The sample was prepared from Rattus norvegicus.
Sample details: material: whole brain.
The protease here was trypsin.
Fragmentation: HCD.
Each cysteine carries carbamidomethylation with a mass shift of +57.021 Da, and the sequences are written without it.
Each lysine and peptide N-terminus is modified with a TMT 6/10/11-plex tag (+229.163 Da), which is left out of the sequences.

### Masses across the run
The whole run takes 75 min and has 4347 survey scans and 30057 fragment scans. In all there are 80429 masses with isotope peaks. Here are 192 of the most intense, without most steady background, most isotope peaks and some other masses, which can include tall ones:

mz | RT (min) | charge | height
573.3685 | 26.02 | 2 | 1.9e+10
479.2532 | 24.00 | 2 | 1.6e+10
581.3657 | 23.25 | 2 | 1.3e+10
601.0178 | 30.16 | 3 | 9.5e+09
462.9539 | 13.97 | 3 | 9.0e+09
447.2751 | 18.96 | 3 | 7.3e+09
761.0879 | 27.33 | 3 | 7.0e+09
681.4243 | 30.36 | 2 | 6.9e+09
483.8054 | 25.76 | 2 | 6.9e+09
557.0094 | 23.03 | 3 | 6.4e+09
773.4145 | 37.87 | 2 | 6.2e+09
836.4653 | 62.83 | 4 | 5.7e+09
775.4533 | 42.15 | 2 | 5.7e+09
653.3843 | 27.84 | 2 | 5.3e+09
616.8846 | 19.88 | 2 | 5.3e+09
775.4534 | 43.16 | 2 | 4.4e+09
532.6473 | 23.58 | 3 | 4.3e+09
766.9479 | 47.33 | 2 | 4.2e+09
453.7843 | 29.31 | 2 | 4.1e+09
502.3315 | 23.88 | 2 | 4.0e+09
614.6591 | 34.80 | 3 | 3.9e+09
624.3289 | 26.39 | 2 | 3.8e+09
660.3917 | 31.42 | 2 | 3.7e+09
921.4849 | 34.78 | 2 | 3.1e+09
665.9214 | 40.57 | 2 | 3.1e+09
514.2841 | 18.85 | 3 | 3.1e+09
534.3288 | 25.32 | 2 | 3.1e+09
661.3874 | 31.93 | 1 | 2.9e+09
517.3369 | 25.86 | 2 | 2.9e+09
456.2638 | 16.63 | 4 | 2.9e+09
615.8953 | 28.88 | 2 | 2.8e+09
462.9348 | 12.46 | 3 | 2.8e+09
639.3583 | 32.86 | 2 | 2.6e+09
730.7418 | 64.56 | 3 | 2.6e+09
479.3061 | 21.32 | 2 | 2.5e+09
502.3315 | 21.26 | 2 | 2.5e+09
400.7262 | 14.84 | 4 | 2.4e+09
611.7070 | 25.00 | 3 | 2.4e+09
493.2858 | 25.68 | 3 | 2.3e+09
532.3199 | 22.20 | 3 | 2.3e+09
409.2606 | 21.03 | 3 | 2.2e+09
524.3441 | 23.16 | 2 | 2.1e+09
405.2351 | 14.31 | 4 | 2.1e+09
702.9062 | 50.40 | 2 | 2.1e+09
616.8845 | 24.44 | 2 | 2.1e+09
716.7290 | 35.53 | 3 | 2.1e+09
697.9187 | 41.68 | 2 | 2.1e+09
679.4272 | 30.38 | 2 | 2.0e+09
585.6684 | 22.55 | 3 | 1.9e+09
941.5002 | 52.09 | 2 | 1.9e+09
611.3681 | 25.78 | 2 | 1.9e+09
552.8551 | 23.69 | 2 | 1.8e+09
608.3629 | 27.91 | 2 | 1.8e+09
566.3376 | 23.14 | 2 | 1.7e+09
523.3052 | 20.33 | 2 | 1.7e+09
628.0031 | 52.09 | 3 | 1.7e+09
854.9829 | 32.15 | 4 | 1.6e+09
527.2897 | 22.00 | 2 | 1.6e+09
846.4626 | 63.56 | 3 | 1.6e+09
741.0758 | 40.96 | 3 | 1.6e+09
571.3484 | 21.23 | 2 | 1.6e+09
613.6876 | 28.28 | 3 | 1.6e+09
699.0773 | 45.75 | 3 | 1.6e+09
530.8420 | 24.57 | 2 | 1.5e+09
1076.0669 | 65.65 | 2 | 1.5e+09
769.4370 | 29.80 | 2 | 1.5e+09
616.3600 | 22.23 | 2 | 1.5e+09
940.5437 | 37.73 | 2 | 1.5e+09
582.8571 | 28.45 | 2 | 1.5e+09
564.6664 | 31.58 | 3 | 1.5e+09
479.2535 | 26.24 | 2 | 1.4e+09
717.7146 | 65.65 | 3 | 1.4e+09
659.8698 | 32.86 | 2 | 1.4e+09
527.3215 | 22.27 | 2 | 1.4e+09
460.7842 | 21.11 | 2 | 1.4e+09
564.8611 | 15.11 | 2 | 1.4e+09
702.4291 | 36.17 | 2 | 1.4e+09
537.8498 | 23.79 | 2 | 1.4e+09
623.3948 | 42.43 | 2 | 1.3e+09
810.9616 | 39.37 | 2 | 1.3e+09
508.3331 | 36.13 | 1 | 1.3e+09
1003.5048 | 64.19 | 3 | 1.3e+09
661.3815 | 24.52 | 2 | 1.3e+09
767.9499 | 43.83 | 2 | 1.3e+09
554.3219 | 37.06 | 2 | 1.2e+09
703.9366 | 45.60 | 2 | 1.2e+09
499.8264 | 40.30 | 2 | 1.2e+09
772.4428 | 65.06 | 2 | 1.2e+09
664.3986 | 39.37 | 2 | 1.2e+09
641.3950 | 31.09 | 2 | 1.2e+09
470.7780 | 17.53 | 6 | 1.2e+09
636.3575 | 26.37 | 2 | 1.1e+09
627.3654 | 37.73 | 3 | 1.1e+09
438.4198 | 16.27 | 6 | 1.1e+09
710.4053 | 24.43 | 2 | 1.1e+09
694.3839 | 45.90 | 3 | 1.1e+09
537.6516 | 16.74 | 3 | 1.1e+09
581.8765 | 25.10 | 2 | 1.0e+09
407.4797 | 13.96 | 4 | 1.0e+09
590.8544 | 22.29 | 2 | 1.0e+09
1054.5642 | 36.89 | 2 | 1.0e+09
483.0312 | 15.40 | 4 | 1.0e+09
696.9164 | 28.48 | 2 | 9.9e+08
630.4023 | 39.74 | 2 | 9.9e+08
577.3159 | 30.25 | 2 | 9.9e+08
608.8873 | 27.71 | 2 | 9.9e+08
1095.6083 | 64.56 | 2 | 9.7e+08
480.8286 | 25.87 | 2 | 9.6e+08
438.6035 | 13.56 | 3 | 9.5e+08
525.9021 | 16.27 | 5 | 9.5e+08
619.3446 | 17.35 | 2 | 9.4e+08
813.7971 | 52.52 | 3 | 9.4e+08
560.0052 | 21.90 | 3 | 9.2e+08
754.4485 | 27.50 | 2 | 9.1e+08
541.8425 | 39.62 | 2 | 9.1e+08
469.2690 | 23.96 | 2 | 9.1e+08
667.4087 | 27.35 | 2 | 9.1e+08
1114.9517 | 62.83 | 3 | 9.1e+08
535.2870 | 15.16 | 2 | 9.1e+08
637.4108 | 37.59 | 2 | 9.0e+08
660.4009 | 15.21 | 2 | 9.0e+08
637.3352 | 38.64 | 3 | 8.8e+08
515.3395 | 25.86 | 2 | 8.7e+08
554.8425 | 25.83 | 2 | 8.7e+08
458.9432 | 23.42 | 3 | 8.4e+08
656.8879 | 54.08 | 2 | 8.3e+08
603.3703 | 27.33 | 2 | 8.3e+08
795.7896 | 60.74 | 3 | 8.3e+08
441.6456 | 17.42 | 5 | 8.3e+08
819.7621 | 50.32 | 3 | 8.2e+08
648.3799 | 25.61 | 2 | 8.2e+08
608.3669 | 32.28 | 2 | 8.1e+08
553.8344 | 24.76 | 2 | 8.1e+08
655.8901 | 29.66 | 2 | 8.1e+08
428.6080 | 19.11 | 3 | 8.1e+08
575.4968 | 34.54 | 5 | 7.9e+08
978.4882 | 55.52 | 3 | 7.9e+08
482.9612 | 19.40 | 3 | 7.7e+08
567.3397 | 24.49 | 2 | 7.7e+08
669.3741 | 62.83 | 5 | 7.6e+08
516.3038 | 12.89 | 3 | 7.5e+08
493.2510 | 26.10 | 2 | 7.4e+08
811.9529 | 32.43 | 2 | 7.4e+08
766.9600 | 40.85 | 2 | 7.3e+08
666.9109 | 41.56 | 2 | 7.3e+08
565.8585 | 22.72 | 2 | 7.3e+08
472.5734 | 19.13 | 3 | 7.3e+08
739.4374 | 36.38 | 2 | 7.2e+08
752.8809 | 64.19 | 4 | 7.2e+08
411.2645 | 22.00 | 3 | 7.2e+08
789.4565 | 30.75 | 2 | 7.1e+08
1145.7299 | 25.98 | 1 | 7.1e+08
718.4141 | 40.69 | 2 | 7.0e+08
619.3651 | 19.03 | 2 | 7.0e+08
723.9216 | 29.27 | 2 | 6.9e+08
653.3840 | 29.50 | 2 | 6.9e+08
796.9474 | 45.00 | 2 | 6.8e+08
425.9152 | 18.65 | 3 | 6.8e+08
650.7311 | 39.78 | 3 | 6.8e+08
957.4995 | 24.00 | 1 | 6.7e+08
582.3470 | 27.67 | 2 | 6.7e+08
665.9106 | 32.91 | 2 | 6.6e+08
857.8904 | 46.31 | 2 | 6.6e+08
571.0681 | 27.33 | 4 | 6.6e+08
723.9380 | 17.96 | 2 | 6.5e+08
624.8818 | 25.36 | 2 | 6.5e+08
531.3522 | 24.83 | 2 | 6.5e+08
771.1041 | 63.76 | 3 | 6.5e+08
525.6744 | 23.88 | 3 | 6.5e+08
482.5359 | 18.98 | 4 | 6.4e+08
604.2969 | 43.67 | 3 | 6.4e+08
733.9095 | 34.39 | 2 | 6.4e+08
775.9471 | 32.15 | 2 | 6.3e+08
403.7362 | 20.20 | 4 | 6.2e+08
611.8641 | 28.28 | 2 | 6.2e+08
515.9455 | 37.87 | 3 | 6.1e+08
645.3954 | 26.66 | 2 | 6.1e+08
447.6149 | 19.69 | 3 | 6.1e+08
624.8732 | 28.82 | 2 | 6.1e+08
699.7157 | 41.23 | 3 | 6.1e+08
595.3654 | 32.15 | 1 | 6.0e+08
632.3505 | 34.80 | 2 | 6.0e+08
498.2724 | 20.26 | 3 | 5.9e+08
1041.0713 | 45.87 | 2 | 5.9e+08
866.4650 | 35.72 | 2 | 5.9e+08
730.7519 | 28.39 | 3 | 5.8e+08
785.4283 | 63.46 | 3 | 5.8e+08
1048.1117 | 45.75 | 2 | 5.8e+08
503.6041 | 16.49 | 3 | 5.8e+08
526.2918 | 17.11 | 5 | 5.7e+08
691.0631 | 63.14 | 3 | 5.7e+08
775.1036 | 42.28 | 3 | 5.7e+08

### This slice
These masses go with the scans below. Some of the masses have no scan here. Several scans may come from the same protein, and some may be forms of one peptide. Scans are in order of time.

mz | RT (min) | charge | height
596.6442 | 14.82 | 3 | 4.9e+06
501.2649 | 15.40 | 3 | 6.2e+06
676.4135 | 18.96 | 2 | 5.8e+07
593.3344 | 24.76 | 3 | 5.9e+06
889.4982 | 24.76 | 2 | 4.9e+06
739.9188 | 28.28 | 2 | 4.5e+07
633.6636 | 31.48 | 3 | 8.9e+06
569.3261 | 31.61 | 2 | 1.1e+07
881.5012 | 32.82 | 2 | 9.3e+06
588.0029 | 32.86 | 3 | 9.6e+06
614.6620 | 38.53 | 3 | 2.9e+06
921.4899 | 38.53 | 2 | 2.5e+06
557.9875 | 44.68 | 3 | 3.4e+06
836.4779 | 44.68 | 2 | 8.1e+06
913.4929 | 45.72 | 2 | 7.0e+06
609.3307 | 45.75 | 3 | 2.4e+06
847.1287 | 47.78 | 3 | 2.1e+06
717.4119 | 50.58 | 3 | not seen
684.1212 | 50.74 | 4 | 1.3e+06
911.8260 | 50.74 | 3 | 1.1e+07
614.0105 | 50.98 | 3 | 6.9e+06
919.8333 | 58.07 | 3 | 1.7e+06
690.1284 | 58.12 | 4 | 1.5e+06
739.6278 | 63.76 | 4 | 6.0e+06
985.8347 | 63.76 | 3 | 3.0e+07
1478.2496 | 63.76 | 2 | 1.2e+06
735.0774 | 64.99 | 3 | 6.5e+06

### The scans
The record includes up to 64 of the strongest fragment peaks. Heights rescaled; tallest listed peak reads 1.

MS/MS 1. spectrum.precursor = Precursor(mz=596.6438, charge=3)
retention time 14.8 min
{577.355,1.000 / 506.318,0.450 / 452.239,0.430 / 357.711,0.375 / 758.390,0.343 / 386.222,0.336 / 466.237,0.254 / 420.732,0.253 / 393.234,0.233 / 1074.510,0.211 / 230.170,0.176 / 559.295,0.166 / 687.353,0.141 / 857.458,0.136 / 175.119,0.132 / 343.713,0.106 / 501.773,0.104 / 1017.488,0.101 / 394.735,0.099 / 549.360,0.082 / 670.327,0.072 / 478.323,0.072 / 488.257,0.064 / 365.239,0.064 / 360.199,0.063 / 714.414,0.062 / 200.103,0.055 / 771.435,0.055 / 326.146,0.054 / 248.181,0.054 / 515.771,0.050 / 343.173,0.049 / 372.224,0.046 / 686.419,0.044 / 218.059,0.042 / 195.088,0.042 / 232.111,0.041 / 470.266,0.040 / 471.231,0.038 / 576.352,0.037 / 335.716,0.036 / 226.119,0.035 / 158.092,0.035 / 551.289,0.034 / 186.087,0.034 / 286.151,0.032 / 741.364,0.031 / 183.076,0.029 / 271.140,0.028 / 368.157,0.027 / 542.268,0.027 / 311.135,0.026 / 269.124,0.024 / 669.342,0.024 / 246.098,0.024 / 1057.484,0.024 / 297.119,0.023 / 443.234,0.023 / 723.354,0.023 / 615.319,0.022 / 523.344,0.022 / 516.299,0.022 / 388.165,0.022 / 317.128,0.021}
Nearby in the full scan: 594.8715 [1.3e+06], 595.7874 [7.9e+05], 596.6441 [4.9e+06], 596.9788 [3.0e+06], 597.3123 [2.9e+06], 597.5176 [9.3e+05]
Plausible peptides:
#1 YLAHGCVAQAQGQR	0.99
Assigned peaks: 175.119 y1, 360.199 y3, 488.257 y4, 559.295 y5, 687.353 y6, 758.390 y7, 857.458 y8, 1017.488 y9, 1074.510 y10, 393.234 b1, 506.318 b2, 577.355 b3, 714.414 b4, 357.711 b4^2, 771.435 b5, 386.222 b5^2, 466.237 b6^2, 515.771 b7^2, 551.289 b8^2, 615.319 b9^2, 158.092 y1-17, 286.151 y2-17, 343.173 y3-17, 471.231 y4-17, 542.268 y5-17, 670.327 y6-17, 741.364 y7-17, 1057.484 y10-17, 365.239 a1, 478.323 a2, 549.360 a3, 686.419 a4, 186.087 internal-QG, 195.088 internal-HG, 200.103 internal-AQ, 218.059 internal-GC, 271.140 internal-AQA, 317.128 internal-GCV, 388.165 internal-GCVA, 230.170 tag ion

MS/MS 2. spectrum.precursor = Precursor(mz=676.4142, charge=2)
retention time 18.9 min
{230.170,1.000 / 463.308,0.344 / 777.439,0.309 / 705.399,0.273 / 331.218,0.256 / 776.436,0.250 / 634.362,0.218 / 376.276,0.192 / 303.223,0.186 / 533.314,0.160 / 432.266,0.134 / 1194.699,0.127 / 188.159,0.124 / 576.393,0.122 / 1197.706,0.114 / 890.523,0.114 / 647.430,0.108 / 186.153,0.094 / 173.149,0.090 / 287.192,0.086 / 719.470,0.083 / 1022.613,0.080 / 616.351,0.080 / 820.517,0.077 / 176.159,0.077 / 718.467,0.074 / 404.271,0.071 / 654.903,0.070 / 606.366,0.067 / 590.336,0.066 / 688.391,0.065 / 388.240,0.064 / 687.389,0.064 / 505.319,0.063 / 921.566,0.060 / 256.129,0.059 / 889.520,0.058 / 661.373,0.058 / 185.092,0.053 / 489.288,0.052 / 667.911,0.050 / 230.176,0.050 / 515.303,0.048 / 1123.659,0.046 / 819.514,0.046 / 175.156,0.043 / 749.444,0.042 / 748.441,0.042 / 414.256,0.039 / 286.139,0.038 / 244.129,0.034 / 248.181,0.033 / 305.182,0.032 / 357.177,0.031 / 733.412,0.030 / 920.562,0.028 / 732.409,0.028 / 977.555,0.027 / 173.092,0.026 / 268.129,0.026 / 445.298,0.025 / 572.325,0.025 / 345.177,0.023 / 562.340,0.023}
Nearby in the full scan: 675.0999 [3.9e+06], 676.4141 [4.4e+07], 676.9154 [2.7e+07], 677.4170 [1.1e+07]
Plausible peptides:
#1 TTTTAAISK	0.99
Assigned peaks: 376.276 y1, 463.308 y2, 576.393 y3, 647.430 y4, 718.467 y5, 819.514 y6, 920.562 y7, 331.218 b1, 432.266 b2, 533.314 b3, 634.362 b4, 705.399 b5, 776.436 b6, 889.520 b7, 445.298 y2-18, 414.256 b2-18, 515.303 b3-18, 616.351 b4-18, 687.389 b5-18, 303.223 a1, 404.271 a2, 505.319 a3, 606.366 a4, 748.441 a6, 173.092 internal-TA, 244.129 internal-TAA, 345.177 internal-TTAA, 230.170 tag ion

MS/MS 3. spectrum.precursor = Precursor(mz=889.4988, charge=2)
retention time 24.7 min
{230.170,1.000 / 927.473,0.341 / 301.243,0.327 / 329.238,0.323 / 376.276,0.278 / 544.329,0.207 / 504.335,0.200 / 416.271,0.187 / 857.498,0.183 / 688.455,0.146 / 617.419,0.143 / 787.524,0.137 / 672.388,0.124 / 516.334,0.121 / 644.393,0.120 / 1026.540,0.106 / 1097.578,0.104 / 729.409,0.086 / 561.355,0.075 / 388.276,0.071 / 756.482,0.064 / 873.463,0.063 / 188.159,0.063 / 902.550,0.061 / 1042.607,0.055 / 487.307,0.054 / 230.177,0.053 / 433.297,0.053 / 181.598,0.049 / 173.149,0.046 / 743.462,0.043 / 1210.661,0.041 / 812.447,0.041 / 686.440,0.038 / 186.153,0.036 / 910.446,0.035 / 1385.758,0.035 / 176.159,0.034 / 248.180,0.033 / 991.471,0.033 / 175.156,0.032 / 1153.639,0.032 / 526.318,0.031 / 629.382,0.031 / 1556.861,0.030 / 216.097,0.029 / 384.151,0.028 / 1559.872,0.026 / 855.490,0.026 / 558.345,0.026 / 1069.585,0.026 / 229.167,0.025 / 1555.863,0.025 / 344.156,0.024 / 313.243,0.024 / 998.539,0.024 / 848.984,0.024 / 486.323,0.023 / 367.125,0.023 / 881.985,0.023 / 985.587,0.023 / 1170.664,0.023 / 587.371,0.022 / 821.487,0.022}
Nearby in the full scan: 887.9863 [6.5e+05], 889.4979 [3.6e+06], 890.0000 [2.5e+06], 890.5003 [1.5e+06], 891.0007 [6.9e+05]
Plausible peptides:
#1 VSQQGM(ox)DVALQK	0.99
Assigned peaks: 376.276 y1, 504.335 y2, 617.419 y3, 688.455 y4, 787.524 y5, 902.550 y6, 329.238 b1, 416.271 b2, 544.329 b3, 672.388 b4, 729.409 b5, 991.471 b7, 486.323 y2-18, 487.307 y2-17, 985.587 y7-64, 1042.607 y8-64, 1170.664 y9-64, 1385.758 y11-64, 526.318 b3-18, 812.447 b6-64, 927.473 b7-64, 1026.540 b8-64, 1097.578 b9-64, 1210.661 b10-64, 301.243 a1, 388.276 a2, 516.334 a3, 644.393 a4, 857.498 precursor-64^2, 216.097 internal-SQ, 344.156 internal-SQQ, 230.170 tag ion

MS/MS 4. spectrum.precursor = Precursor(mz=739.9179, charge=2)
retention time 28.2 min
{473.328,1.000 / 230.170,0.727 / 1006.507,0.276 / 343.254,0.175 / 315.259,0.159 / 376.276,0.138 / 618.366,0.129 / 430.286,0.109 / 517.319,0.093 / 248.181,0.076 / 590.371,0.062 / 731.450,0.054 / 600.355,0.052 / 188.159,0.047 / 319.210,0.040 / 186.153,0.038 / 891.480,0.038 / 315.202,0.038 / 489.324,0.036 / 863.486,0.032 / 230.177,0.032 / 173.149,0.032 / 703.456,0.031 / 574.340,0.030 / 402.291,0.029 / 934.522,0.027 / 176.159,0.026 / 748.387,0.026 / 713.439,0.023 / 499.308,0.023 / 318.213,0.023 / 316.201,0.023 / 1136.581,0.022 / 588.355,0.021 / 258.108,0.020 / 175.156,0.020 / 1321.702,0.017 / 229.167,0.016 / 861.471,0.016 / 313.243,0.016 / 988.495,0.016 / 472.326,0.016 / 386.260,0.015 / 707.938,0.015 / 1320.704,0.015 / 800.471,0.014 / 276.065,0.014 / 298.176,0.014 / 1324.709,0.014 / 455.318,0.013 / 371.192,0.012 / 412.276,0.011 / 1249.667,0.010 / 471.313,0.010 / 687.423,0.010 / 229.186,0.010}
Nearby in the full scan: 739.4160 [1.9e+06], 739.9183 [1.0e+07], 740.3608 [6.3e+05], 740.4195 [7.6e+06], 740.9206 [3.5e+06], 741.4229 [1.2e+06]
Plausible peptides:
#1 ISSTLCDPK	0.99
Assigned peaks: 376.276 y1, 473.328 y2, 588.355 y3, 748.387 y4, 861.471 y5, 1136.581 y8, 343.254 b1, 430.286 b2, 517.319 b3, 618.366 b4, 731.450 b5, 891.480 b6, 1006.507 b7, 455.318 y2-18, 412.276 b2-18, 499.308 b3-18, 600.355 b4-18, 713.439 b5-18, 988.495 b7-18, 315.259 a1, 402.291 a2, 489.324 a3, 590.371 a4, 703.456 a5, 863.486 a6, 276.065 internal-CD, 230.170 tag ion

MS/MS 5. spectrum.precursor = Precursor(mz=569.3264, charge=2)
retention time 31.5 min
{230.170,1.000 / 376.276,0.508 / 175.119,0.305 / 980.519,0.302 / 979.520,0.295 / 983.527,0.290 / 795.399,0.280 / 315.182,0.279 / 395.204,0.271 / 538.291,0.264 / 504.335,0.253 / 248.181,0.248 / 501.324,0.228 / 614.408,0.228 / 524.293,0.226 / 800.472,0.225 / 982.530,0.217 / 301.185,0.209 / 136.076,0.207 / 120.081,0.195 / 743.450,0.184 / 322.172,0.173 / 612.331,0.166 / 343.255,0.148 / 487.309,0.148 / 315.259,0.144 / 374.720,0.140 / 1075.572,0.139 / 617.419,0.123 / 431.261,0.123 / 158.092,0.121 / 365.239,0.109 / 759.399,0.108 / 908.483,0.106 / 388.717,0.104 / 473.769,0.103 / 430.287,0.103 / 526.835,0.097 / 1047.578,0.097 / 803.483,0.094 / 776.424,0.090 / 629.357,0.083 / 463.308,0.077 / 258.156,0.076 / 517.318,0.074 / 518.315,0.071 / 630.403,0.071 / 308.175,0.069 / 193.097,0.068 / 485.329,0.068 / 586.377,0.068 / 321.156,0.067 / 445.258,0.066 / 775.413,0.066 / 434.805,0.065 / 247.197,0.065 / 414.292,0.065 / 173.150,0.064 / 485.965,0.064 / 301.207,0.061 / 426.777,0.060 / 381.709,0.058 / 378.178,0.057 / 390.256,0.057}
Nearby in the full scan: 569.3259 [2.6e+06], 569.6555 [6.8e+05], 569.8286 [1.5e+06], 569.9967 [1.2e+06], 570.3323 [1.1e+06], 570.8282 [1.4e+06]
Plausible peptides:
#1 ISALEGYR	0.99
Assigned peaks: 175.119 y1, 395.204 y3, 795.399 y7, 343.255 b1, 430.287 b2, 501.324 b3, 614.408 b4, 743.450 b5, 800.472 b6, 158.092 y1-17, 321.156 y2-17, 378.178 y3-17, 315.259 a1, 136.076 Imm-Y, 230.170 tag ion

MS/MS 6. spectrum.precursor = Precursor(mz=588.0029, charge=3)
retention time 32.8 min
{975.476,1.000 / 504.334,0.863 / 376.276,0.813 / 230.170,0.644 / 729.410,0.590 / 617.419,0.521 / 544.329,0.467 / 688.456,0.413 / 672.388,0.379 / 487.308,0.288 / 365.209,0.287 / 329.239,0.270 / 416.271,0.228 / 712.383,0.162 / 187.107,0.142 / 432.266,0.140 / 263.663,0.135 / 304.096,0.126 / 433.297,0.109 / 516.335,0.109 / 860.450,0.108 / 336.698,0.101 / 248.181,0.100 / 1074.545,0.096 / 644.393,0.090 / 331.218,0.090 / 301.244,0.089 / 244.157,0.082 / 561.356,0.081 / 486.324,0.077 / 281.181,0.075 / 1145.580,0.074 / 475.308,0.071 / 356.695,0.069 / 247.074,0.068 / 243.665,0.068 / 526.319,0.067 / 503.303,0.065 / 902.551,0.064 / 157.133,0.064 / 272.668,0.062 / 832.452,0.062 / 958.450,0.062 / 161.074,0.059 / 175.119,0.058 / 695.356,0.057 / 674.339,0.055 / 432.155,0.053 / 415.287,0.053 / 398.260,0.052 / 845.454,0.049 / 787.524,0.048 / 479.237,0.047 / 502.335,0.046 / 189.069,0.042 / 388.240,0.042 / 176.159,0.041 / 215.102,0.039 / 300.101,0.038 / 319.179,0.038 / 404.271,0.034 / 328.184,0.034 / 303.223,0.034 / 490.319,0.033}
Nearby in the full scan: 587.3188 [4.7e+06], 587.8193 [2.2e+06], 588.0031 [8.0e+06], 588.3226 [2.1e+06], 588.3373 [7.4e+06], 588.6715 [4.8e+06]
Compared with scan 3, this peptide measures about 16.00 Da lighter. The peaks in common include scan 3's b4, b5, y1, y2, y3, y4, y5 and y6. Moved by the same mass: scan 3's b7 to 975.476.
Plausible peptides:
#1 VSQQGMDVALQK	0.99
Assigned peaks: 376.276 y1, 504.334 y2, 617.419 y3, 688.456 y4, 787.524 y5, 902.551 y6, 329.239 b1, 416.271 b2, 544.329 b3, 672.388 b4, 729.410 b5, 860.450 b6, 975.476 b7, 1074.545 b8, 1145.580 b9, 486.324 y2-18, 487.308 y2-17, 244.157 y2-17^2, 398.260 b2-18, 526.319 b3-18, 712.383 b5-17, 958.450 b7-17, 301.244 a1, 516.335 a3, 644.393 a4, 832.452 a6, 161.074 internal-GM-28, 187.107 internal-DV-28, 189.069 internal-GM, 215.102 internal-DV, 247.074 internal-MD, 304.096 internal-GMD, 432.155 internal-QGMD, 230.170 tag ion

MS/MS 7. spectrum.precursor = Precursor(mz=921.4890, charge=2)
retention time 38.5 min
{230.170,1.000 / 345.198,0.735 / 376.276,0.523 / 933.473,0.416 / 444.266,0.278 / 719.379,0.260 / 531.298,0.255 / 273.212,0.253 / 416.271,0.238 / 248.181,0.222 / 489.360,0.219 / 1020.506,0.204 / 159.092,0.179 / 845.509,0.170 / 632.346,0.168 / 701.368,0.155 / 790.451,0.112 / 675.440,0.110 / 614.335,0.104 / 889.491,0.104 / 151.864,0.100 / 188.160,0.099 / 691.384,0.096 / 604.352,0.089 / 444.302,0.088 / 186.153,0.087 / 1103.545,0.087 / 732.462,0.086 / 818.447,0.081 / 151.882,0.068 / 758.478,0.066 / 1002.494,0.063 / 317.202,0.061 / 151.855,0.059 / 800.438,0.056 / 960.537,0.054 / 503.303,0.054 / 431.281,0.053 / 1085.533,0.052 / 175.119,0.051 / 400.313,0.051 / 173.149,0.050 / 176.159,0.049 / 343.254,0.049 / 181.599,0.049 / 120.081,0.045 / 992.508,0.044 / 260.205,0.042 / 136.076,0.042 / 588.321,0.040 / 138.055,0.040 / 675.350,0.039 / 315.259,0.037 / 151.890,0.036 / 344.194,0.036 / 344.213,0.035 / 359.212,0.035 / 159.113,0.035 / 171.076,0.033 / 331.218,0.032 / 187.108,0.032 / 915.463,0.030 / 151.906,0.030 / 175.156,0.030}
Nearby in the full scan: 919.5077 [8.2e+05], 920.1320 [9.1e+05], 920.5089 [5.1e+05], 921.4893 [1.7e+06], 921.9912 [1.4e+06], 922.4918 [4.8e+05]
Plausible peptides:
#1 DVSTSVDSM(ox)WIK	0.99
Assigned peaks: 376.276 y1, 489.360 y2, 675.440 y3, 345.198 b1, 444.266 b2, 531.298 b3, 632.346 b4, 719.379 b5, 818.447 b6, 933.473 b7, 1020.506 b8, 758.478 y4-64, 845.509 y5-64, 960.537 y6-64, 614.335 b4-18, 701.368 b5-18, 800.438 b6-18, 915.463 b7-18, 1002.494 b8-18, 1103.545 b9-64, 317.202 a1, 416.271 a2, 503.303 a3, 604.352 a4, 691.384 a5, 790.451 a6, 992.508 a8, 889.491 precursor-64^2, 159.113 internal-VS-28, 187.108 internal-VS, 159.092 Imm-W, 230.170 tag ion

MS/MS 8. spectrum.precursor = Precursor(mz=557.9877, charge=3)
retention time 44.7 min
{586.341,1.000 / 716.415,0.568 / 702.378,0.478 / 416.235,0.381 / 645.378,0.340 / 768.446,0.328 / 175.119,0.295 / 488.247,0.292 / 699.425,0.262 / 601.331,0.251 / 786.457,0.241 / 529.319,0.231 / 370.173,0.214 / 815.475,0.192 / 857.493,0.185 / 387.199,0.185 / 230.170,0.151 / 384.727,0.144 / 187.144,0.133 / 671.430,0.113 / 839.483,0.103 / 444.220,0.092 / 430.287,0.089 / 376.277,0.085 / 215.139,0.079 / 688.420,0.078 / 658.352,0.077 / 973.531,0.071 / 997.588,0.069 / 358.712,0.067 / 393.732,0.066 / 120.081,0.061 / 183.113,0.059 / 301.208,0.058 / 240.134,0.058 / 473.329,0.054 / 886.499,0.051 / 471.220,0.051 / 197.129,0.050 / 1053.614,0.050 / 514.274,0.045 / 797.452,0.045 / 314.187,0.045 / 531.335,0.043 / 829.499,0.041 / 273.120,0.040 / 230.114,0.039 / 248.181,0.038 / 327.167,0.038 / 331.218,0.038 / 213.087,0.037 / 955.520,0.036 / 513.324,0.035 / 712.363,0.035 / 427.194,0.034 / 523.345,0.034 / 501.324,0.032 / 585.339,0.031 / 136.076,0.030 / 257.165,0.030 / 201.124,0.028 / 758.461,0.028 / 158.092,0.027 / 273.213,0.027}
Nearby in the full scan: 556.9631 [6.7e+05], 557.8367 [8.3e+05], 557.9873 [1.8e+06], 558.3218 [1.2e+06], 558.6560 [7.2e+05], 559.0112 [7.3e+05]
Plausible peptides:
#1 ADIGISALTITPDR	0.99
Assigned peaks: 175.119 y1, 387.199 y3, 488.247 y4, 601.331 y5, 702.378 y6, 886.499 y8, 973.531 y9, 301.208 b1, 416.235 b2, 529.319 b3, 586.341 b4, 699.425 b5, 786.457 b6, 857.493 b7, 158.092 y1-17, 273.120 y2-17, 370.173 y3-17, 471.220 y4-17, 797.452 y7-18, 955.520 y9-18, 768.446 b6-18, 839.483 b7-18, 1053.614 b9-18, 273.213 a1, 501.324 a3, 671.430 a5, 758.461 a6, 829.499 a7, 183.113 internal-IS-18, 187.144 internal-LT-28, 197.129 internal-LT-18, 201.124 internal-IS, 213.087 internal-PD, 215.139 internal-LT, 230.170 tag ion

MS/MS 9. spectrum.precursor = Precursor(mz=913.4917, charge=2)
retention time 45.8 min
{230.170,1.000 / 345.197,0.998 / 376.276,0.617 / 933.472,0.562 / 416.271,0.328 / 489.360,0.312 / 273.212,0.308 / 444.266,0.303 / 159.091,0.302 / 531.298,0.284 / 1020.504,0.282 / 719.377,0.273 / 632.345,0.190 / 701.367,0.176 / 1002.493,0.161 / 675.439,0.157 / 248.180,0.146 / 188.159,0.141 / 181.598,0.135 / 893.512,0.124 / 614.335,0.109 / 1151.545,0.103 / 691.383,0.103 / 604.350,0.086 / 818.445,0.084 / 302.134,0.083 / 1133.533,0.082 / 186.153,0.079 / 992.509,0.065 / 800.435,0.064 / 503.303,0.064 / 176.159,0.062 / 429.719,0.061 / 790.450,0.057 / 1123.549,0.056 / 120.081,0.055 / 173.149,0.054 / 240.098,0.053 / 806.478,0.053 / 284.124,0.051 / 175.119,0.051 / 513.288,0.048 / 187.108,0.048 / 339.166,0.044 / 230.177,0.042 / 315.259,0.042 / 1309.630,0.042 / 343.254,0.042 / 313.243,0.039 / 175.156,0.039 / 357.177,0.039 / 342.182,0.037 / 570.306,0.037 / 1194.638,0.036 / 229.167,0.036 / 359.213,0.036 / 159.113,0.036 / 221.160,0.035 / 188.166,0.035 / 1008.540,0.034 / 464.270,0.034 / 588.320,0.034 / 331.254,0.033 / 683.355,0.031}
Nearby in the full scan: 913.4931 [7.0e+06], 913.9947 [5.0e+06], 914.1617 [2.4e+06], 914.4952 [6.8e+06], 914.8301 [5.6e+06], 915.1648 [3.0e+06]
Relative to scan 7, this peptide measures about 15.99 Da lighter. Shared peaks include scan 7's b4, b5, b6, b7, b8, y1, y2 and y3.
Plausible peptides:
#1 DVSTSVDSMWIK	0.99
Assigned peaks: 376.276 y1, 489.360 y2, 675.439 y3, 806.478 y4, 893.512 y5, 1008.540 y6, 1194.638 y8, 345.197 b1, 444.266 b2, 531.298 b3, 632.345 b4, 719.377 b5, 818.445 b6, 933.472 b7, 1020.504 b8, 1151.545 b9, 683.355 y10-17^2, 513.288 b3-18, 614.335 b4-18, 701.367 b5-18, 800.435 b6-18, 1002.493 b8-18, 1133.533 b9-18, 416.271 a2, 503.303 a3, 604.350 a4, 691.383 a5, 790.450 a6, 992.509 a8, 1123.549 a9, 159.113 internal-VS-28, 187.108 internal-VS, 284.124 internal-SVD-18, 302.134 internal-SVD, 159.091 Imm-W, 230.170 tag ion

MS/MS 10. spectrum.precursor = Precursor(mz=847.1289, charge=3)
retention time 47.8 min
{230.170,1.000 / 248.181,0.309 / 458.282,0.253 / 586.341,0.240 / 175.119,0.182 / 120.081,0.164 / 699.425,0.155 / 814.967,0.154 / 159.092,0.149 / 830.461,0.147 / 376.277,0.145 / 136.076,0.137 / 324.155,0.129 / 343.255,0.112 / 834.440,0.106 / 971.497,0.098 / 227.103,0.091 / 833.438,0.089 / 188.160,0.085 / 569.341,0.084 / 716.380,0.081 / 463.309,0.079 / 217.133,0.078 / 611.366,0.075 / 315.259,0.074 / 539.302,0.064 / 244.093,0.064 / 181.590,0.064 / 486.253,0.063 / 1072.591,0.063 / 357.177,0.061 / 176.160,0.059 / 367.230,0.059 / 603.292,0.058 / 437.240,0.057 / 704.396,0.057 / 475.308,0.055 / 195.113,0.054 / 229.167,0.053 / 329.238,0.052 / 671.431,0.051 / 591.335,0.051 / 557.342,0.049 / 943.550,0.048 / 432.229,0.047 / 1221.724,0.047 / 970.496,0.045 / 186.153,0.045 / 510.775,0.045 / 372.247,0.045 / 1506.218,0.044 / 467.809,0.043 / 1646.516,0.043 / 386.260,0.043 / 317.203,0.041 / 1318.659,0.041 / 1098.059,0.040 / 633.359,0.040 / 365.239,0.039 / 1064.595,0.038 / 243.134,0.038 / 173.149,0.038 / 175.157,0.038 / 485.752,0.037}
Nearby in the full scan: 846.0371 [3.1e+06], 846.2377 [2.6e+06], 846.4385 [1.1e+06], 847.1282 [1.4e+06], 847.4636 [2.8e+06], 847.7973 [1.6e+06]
Plausible peptides:
#1 IDQLMIEMDGTENKSK	0.99
Assigned peaks: 376.277 y1, 463.309 y2, 467.809 y4^2, 1221.724 y7, 611.366 y7^2, 343.255 b1, 458.282 b2, 586.341 b3, 699.425 b4, 830.461 b5, 943.550 b6, 1072.591 b7, 1318.659 b9, 315.259 a1, 671.431 a4, 357.177 internal-DQL, 230.170 tag ion

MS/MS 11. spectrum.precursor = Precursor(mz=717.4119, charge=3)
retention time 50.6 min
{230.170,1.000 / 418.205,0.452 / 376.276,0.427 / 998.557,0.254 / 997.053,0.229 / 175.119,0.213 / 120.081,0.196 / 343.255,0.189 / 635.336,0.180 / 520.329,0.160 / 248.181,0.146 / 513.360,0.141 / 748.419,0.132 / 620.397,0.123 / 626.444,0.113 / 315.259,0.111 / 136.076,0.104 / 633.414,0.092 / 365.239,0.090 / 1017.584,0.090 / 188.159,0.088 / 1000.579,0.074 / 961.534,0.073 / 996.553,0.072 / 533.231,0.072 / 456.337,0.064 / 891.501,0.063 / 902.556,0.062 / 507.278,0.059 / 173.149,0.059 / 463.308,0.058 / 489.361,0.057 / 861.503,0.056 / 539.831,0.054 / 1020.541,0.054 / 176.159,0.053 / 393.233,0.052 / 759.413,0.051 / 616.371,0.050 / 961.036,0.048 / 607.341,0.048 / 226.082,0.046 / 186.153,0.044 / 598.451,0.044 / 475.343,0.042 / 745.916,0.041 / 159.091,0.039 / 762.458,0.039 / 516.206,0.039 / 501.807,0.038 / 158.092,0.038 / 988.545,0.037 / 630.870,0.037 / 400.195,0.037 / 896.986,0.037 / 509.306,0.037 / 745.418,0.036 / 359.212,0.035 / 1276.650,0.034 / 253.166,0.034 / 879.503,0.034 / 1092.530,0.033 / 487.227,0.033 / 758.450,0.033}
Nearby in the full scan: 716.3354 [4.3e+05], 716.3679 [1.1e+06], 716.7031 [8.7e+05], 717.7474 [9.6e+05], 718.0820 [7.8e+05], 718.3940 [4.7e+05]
Plausible peptides:
#1 YNQILRIEEELGSK	0.99
Assigned peaks: 376.276 y1, 463.308 y2, 520.329 y3, 633.414 y4, 762.458 y5, 891.501 y6, 1020.541 y7, 758.450 y11^2, 879.503 y13^2, 393.233 b1, 507.278 b2, 635.336 b3, 748.419 b4, 861.503 b5, 509.306 b6^2, 759.413 b10^2, 1000.579 b6-17, 365.239 a1, 607.341 a3, 136.076 Imm-Y, 230.170 tag ion

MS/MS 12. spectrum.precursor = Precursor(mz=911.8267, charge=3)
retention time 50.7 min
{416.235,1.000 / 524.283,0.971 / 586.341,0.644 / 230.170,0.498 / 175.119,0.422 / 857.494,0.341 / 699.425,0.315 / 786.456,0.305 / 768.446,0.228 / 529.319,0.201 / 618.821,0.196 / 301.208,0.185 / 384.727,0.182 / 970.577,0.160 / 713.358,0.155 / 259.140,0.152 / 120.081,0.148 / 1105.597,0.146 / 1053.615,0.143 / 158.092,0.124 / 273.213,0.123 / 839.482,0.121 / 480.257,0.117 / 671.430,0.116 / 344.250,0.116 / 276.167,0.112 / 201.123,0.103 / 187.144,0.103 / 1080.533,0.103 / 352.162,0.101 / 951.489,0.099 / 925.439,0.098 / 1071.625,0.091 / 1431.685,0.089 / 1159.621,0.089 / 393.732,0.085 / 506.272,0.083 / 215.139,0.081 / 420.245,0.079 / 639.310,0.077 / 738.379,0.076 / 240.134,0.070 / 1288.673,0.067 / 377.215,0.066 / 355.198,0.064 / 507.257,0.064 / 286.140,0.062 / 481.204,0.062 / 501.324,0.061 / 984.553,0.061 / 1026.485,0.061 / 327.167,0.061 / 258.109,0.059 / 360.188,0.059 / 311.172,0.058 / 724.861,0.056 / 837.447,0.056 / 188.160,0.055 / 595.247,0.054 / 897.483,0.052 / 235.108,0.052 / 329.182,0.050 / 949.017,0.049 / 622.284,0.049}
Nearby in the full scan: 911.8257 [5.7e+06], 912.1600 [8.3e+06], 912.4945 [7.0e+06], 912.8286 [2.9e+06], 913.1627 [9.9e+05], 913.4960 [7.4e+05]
Against scan 8, the neutral mass is about 1061.52 Da heavier. Recurring here: that scan's b1, b2, b3, b4, b5, b6, b7 and y1.
Plausible peptides:
#1 ADIGISALTITPDRENVVDFTTR	0.99
Assigned peaks: 175.119 y1, 276.167 y2, 377.215 y3, 524.283 y4, 639.310 y5, 738.379 y6, 837.447 y7, 951.489 y8, 1080.533 y9, 618.821 y10^2, 724.861 y12^2, 1159.621 y21^2, 301.208 b1, 416.235 b2, 529.319 b3, 586.341 b4, 699.425 b5, 786.456 b6, 857.494 b7, 970.577 b8, 1071.625 b9, 949.017 b16^2, 1105.597 b19^2, 158.092 y1-17, 259.140 y2-17, 360.188 y3-17, 506.272 y4-18, 507.257 y4-17, 622.284 y5-17, 1431.685 y12-17, 768.446 b6-18, 839.482 b7-18, 1053.615 b9-18, 273.213 a1, 501.324 a3, 671.430 a5, 187.144 internal-LT-28, 201.123 internal-IS, 215.139 internal-LT, 286.140 internal-DIG, 329.182 internal-GISA, 120.081 Imm-F, 230.170 tag ion

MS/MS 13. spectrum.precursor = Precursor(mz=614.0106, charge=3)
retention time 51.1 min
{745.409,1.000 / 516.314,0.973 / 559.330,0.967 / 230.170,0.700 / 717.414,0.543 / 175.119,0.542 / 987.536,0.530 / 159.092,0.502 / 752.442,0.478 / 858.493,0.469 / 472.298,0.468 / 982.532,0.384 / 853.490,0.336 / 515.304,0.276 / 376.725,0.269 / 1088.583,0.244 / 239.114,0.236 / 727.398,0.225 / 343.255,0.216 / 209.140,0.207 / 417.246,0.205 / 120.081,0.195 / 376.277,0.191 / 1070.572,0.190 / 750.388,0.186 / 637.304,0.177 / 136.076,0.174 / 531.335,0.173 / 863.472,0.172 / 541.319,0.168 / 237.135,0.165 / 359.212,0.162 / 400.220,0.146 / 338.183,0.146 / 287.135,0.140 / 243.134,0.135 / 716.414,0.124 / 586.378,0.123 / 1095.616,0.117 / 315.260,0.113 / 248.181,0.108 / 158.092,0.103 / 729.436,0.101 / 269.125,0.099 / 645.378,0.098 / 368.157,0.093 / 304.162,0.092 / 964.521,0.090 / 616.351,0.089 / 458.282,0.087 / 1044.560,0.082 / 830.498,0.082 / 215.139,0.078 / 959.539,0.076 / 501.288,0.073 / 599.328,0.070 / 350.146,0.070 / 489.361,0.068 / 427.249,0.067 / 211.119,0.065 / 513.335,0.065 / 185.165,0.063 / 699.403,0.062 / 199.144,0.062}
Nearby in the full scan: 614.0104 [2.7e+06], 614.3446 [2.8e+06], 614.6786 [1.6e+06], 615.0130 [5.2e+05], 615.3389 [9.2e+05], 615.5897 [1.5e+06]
Plausible peptides:
#1 IESWLETHVVLER	0.99
Assigned peaks: 175.119 y1, 304.162 y2, 417.246 y3, 516.314 y4, 752.442 y6, 376.725 y6^2, 853.490 y7, 427.249 y7^2, 982.532 y8, 1095.616 y9, 343.255 b1, 472.298 b2, 559.330 b3, 745.409 b4, 858.493 b5, 987.536 b6, 1088.583 b7, 158.092 y1-17, 287.135 y2-17, 400.220 y3-17, 964.521 y8-18, 541.319 b3-18, 727.398 b4-18, 1070.572 b7-18, 315.260 a1, 531.335 a3, 717.414 a4, 830.498 a5, 959.539 a6, 199.144 internal-VV, 209.140 internal-HV-28, 211.119 internal-TH-28, 215.139 internal-LE-28, 237.135 internal-HV, 239.114 internal-TH, 243.134 internal-LE, 338.183 internal-THV, 350.146 internal-ETH-18, 368.157 internal-ETH, 159.092 Imm-W, 230.170 tag ion

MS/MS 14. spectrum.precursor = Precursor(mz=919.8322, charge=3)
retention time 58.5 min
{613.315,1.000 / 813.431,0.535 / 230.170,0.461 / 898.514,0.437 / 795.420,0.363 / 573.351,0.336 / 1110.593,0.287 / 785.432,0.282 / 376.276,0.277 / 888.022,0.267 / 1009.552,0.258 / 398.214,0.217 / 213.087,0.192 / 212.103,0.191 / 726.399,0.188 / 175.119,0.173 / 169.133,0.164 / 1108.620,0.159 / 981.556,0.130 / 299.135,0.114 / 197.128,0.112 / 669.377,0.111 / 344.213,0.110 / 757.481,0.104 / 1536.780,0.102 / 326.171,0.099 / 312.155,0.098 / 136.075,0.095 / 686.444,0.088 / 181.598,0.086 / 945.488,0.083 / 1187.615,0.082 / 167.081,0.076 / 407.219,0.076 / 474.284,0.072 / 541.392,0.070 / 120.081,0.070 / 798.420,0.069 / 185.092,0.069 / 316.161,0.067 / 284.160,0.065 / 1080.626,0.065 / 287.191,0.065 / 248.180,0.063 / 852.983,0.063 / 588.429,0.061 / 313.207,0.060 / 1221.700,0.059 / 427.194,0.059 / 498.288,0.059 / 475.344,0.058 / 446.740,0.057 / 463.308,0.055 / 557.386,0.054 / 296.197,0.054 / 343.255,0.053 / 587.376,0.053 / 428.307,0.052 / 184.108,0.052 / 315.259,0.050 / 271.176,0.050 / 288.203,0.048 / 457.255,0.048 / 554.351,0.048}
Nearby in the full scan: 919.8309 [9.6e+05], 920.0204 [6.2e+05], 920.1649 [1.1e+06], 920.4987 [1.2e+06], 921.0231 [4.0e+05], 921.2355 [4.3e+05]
Plausible peptides:
#1 GGPGDISPVVLPNSQPDLPDVWLR	0.99
Assigned peaks: 175.119 y1, 288.203 y2, 474.284 y3, 573.351 y4, 785.432 y6, 898.514 y7, 1110.593 y9, 1536.780 y13, 287.191 b1, 344.213 b2, 498.288 b4, 613.315 b5, 726.399 b6, 813.431 b7, 1009.552 b9, 1108.620 b10, 1221.700 b11, 271.176 y2-17, 457.255 y3-17, 795.420 b7-18, 981.556 a9, 1080.626 a10, 167.081 internal-SP-18, 169.133 internal-PV-28, 184.108 internal-PN-28, 185.092 internal-SP, 197.128 internal-PV, 212.103 internal-PN, 213.087 internal-PD, 284.160 internal-SPV, 296.197 internal-PVV, 299.135 internal-PNS, 312.155 internal-PDV, 326.171 internal-PDL, 427.194 internal-PNSQ, 230.170 tag ion

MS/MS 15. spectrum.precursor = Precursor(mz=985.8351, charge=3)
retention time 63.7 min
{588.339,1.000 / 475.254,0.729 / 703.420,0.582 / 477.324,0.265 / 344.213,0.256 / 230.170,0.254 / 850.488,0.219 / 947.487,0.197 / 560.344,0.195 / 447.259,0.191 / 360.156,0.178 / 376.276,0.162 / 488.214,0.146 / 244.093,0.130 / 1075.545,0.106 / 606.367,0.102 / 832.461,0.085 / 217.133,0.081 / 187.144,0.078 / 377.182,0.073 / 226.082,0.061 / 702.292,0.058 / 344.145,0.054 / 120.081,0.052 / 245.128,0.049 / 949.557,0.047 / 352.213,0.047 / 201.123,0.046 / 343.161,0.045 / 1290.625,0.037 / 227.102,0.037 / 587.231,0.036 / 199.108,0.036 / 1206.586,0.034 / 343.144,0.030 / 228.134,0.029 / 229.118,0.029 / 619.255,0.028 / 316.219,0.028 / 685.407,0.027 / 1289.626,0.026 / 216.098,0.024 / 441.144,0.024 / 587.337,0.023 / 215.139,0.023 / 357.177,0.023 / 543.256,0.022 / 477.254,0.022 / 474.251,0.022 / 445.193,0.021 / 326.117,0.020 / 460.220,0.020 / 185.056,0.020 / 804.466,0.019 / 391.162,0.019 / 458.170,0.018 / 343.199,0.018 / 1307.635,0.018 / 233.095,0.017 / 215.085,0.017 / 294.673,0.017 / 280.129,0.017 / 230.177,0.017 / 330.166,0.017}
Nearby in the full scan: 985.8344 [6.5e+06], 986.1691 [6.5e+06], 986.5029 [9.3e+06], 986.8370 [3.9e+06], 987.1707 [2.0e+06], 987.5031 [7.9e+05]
Plausible peptides:
#1 NMIPFDQMTIDDLNEVFPETK	0.99
Assigned peaks: 376.276 y1, 477.324 y2, 606.367 y3, 703.420 y4, 352.213 y4^2, 850.488 y5, 949.557 y6, 344.213 b1, 475.254 b2, 588.339 b3, 832.461 b5, 947.487 b6, 1075.545 b7, 1206.586 b8, 1307.635 b9, 685.407 y4-18, 1289.626 b9-18, 316.219 a1, 447.259 a2, 560.344 a3, 804.466 a5, 187.144 internal-TI-28, 199.108 internal-PE-28, 201.123 internal-ID-28, 215.085 internal-MT-18, 215.139 internal-TI, 216.098 internal-DQ-28, 217.133 internal-PF-28, 227.102 internal-PE, 228.134 internal-LN, 229.118 internal-ID, 233.095 internal-MT, 244.093 internal-DQ, 245.128 internal-PF, 330.166 internal-TID, 343.161 internal-DLN, 344.145 internal-IDD, 357.177 internal-LNE, 360.156 internal-PFD, 391.162 internal-FDQ, 445.193 internal-TIDD, 488.214 internal-PFDQ, 619.255 internal-PFDQM, 120.081 Imm-F, 230.170 tag ion, 1290.625 b9-18+i

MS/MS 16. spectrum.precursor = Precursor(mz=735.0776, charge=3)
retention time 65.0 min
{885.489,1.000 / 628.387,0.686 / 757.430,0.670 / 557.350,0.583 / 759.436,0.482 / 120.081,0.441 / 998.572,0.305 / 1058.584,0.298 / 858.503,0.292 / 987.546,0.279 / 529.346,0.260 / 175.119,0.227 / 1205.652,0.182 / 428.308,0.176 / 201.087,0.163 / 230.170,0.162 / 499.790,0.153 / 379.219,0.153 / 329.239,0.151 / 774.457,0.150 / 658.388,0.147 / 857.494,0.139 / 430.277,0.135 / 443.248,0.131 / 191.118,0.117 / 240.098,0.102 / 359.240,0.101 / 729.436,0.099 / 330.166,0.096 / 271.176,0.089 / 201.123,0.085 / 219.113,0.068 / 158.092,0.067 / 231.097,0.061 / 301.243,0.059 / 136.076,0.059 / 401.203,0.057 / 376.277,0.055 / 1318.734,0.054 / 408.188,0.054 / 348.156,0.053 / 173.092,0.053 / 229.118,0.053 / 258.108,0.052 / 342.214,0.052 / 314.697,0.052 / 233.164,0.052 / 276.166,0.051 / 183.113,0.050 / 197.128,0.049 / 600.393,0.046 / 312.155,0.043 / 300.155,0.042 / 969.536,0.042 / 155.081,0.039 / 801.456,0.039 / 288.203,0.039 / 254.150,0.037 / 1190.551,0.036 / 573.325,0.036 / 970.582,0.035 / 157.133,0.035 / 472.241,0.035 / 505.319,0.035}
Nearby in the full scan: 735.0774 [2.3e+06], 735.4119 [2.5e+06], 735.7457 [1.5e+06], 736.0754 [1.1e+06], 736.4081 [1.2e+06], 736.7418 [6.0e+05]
Plausible peptides:
#1 VVEAEQLFAEVTEVAALR	0.99
Assigned peaks: 175.119 y1, 288.203 y2, 359.240 y3, 430.277 y4, 529.346 y5, 658.388 y6, 759.436 y7, 858.503 y8, 987.546 y9, 1058.584 y10, 1205.652 y11, 1318.734 y12, 329.239 b1, 428.308 b2, 557.350 b3, 628.387 b4, 757.430 b5, 885.489 b6, 998.572 b7, 158.092 y1-17, 271.176 y2-17, 342.214 y3-17, 969.536 y9-18, 301.243 a1, 600.393 a4, 729.436 a5, 857.494 a6, 970.582 a7, 173.092 internal-EA-28, 183.113 internal-VT-18, 191.118 internal-FA-28, 201.087 internal-EA, 201.123 internal-VT, 219.113 internal-FA, 229.118 internal-VE, 231.097 internal-TE, 240.098 internal-EQ-18, 258.108 internal-EQ, 300.155 internal-VEA, 312.155 internal-EVT-18, 330.166 internal-EVT, 348.156 internal-FAE, 401.203 internal-AEVT, 120.081 Imm-F, 230.170 tag ion

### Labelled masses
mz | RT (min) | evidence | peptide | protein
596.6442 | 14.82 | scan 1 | YLAHGCVAQAQGQR | Disp2
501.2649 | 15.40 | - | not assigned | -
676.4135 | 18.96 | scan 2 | TTTTAAISK | Mvd
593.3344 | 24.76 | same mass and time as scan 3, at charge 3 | VSQQGM(ox)DVALQK | Grid2
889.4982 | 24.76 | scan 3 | VSQQGM(ox)DVALQK | Grid2
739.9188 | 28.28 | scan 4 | ISSTLCDPK | Grid2
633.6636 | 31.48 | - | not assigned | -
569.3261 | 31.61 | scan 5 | ISALEGYR | Nars1
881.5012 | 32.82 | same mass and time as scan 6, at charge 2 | VSQQGMDVALQK | Grid2
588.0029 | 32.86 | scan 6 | VSQQGMDVALQK | Grid2
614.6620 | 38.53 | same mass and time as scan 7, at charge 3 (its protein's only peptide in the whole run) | DVSTSVDSM(ox)WIK | Kit (rests on one peptide)
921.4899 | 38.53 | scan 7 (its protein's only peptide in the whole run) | DVSTSVDSM(ox)WIK | Kit (rests on one peptide)
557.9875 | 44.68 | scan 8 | ADIGISALTITPDR | Grid2
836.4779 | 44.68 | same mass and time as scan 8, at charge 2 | ADIGISALTITPDR | Grid2
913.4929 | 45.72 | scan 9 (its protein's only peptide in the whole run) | DVSTSVDSMWIK | Kit (rests on one peptide)
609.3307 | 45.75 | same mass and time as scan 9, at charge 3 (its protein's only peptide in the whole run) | DVSTSVDSMWIK | Kit (rests on one peptide)
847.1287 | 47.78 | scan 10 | IDQLMIEMDGTENKSK | Eno1
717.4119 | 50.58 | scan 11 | YNQILRIEEELGSK | Eno1
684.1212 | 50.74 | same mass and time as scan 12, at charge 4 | ADIGISALTITPDRENVVDFTTR | Grid2
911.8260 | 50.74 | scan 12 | ADIGISALTITPDRENVVDFTTR | Grid2
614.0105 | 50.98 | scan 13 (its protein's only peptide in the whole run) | IESWLETHVVLER | Ube2o (rests on one peptide)
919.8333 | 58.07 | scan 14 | GGPGDISPVVLPNSQPDLPDVWLR | Disp2
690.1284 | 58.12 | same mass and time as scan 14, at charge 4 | GGPGDISPVVLPNSQPDLPDVWLR | Disp2
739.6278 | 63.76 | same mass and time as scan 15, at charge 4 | NMIPFDQMTIDDLNEVFPETK | Atp5pd
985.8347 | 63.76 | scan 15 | NMIPFDQMTIDDLNEVFPETK | Atp5pd
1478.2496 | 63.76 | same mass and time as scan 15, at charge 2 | NMIPFDQMTIDDLNEVFPETK | Atp5pd
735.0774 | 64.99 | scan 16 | VVEAEQLFAEVTEVAALR | Sptbn4

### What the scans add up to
- Scans 1 and 14: 2 peptides of Protein dispatched homolog 2 (Disp2, D3ZBZ6). These scans cover residues 602-615 and 1312-1335 of its 1346 residues.
- Scans 3, 4, 6, 8 and 12: 4 peptides of Glutamate receptor ionotropic, delta-2 (Grid2, Q63226). These scans cover residues 188-199, 305-313 and 517-539 of its 1007 residues.
- Scans 10 and 11: 2 peptides of Alpha-enolase (Eno1, P04764). These scans cover residues 90-105 and 407-420 of its 434 residues.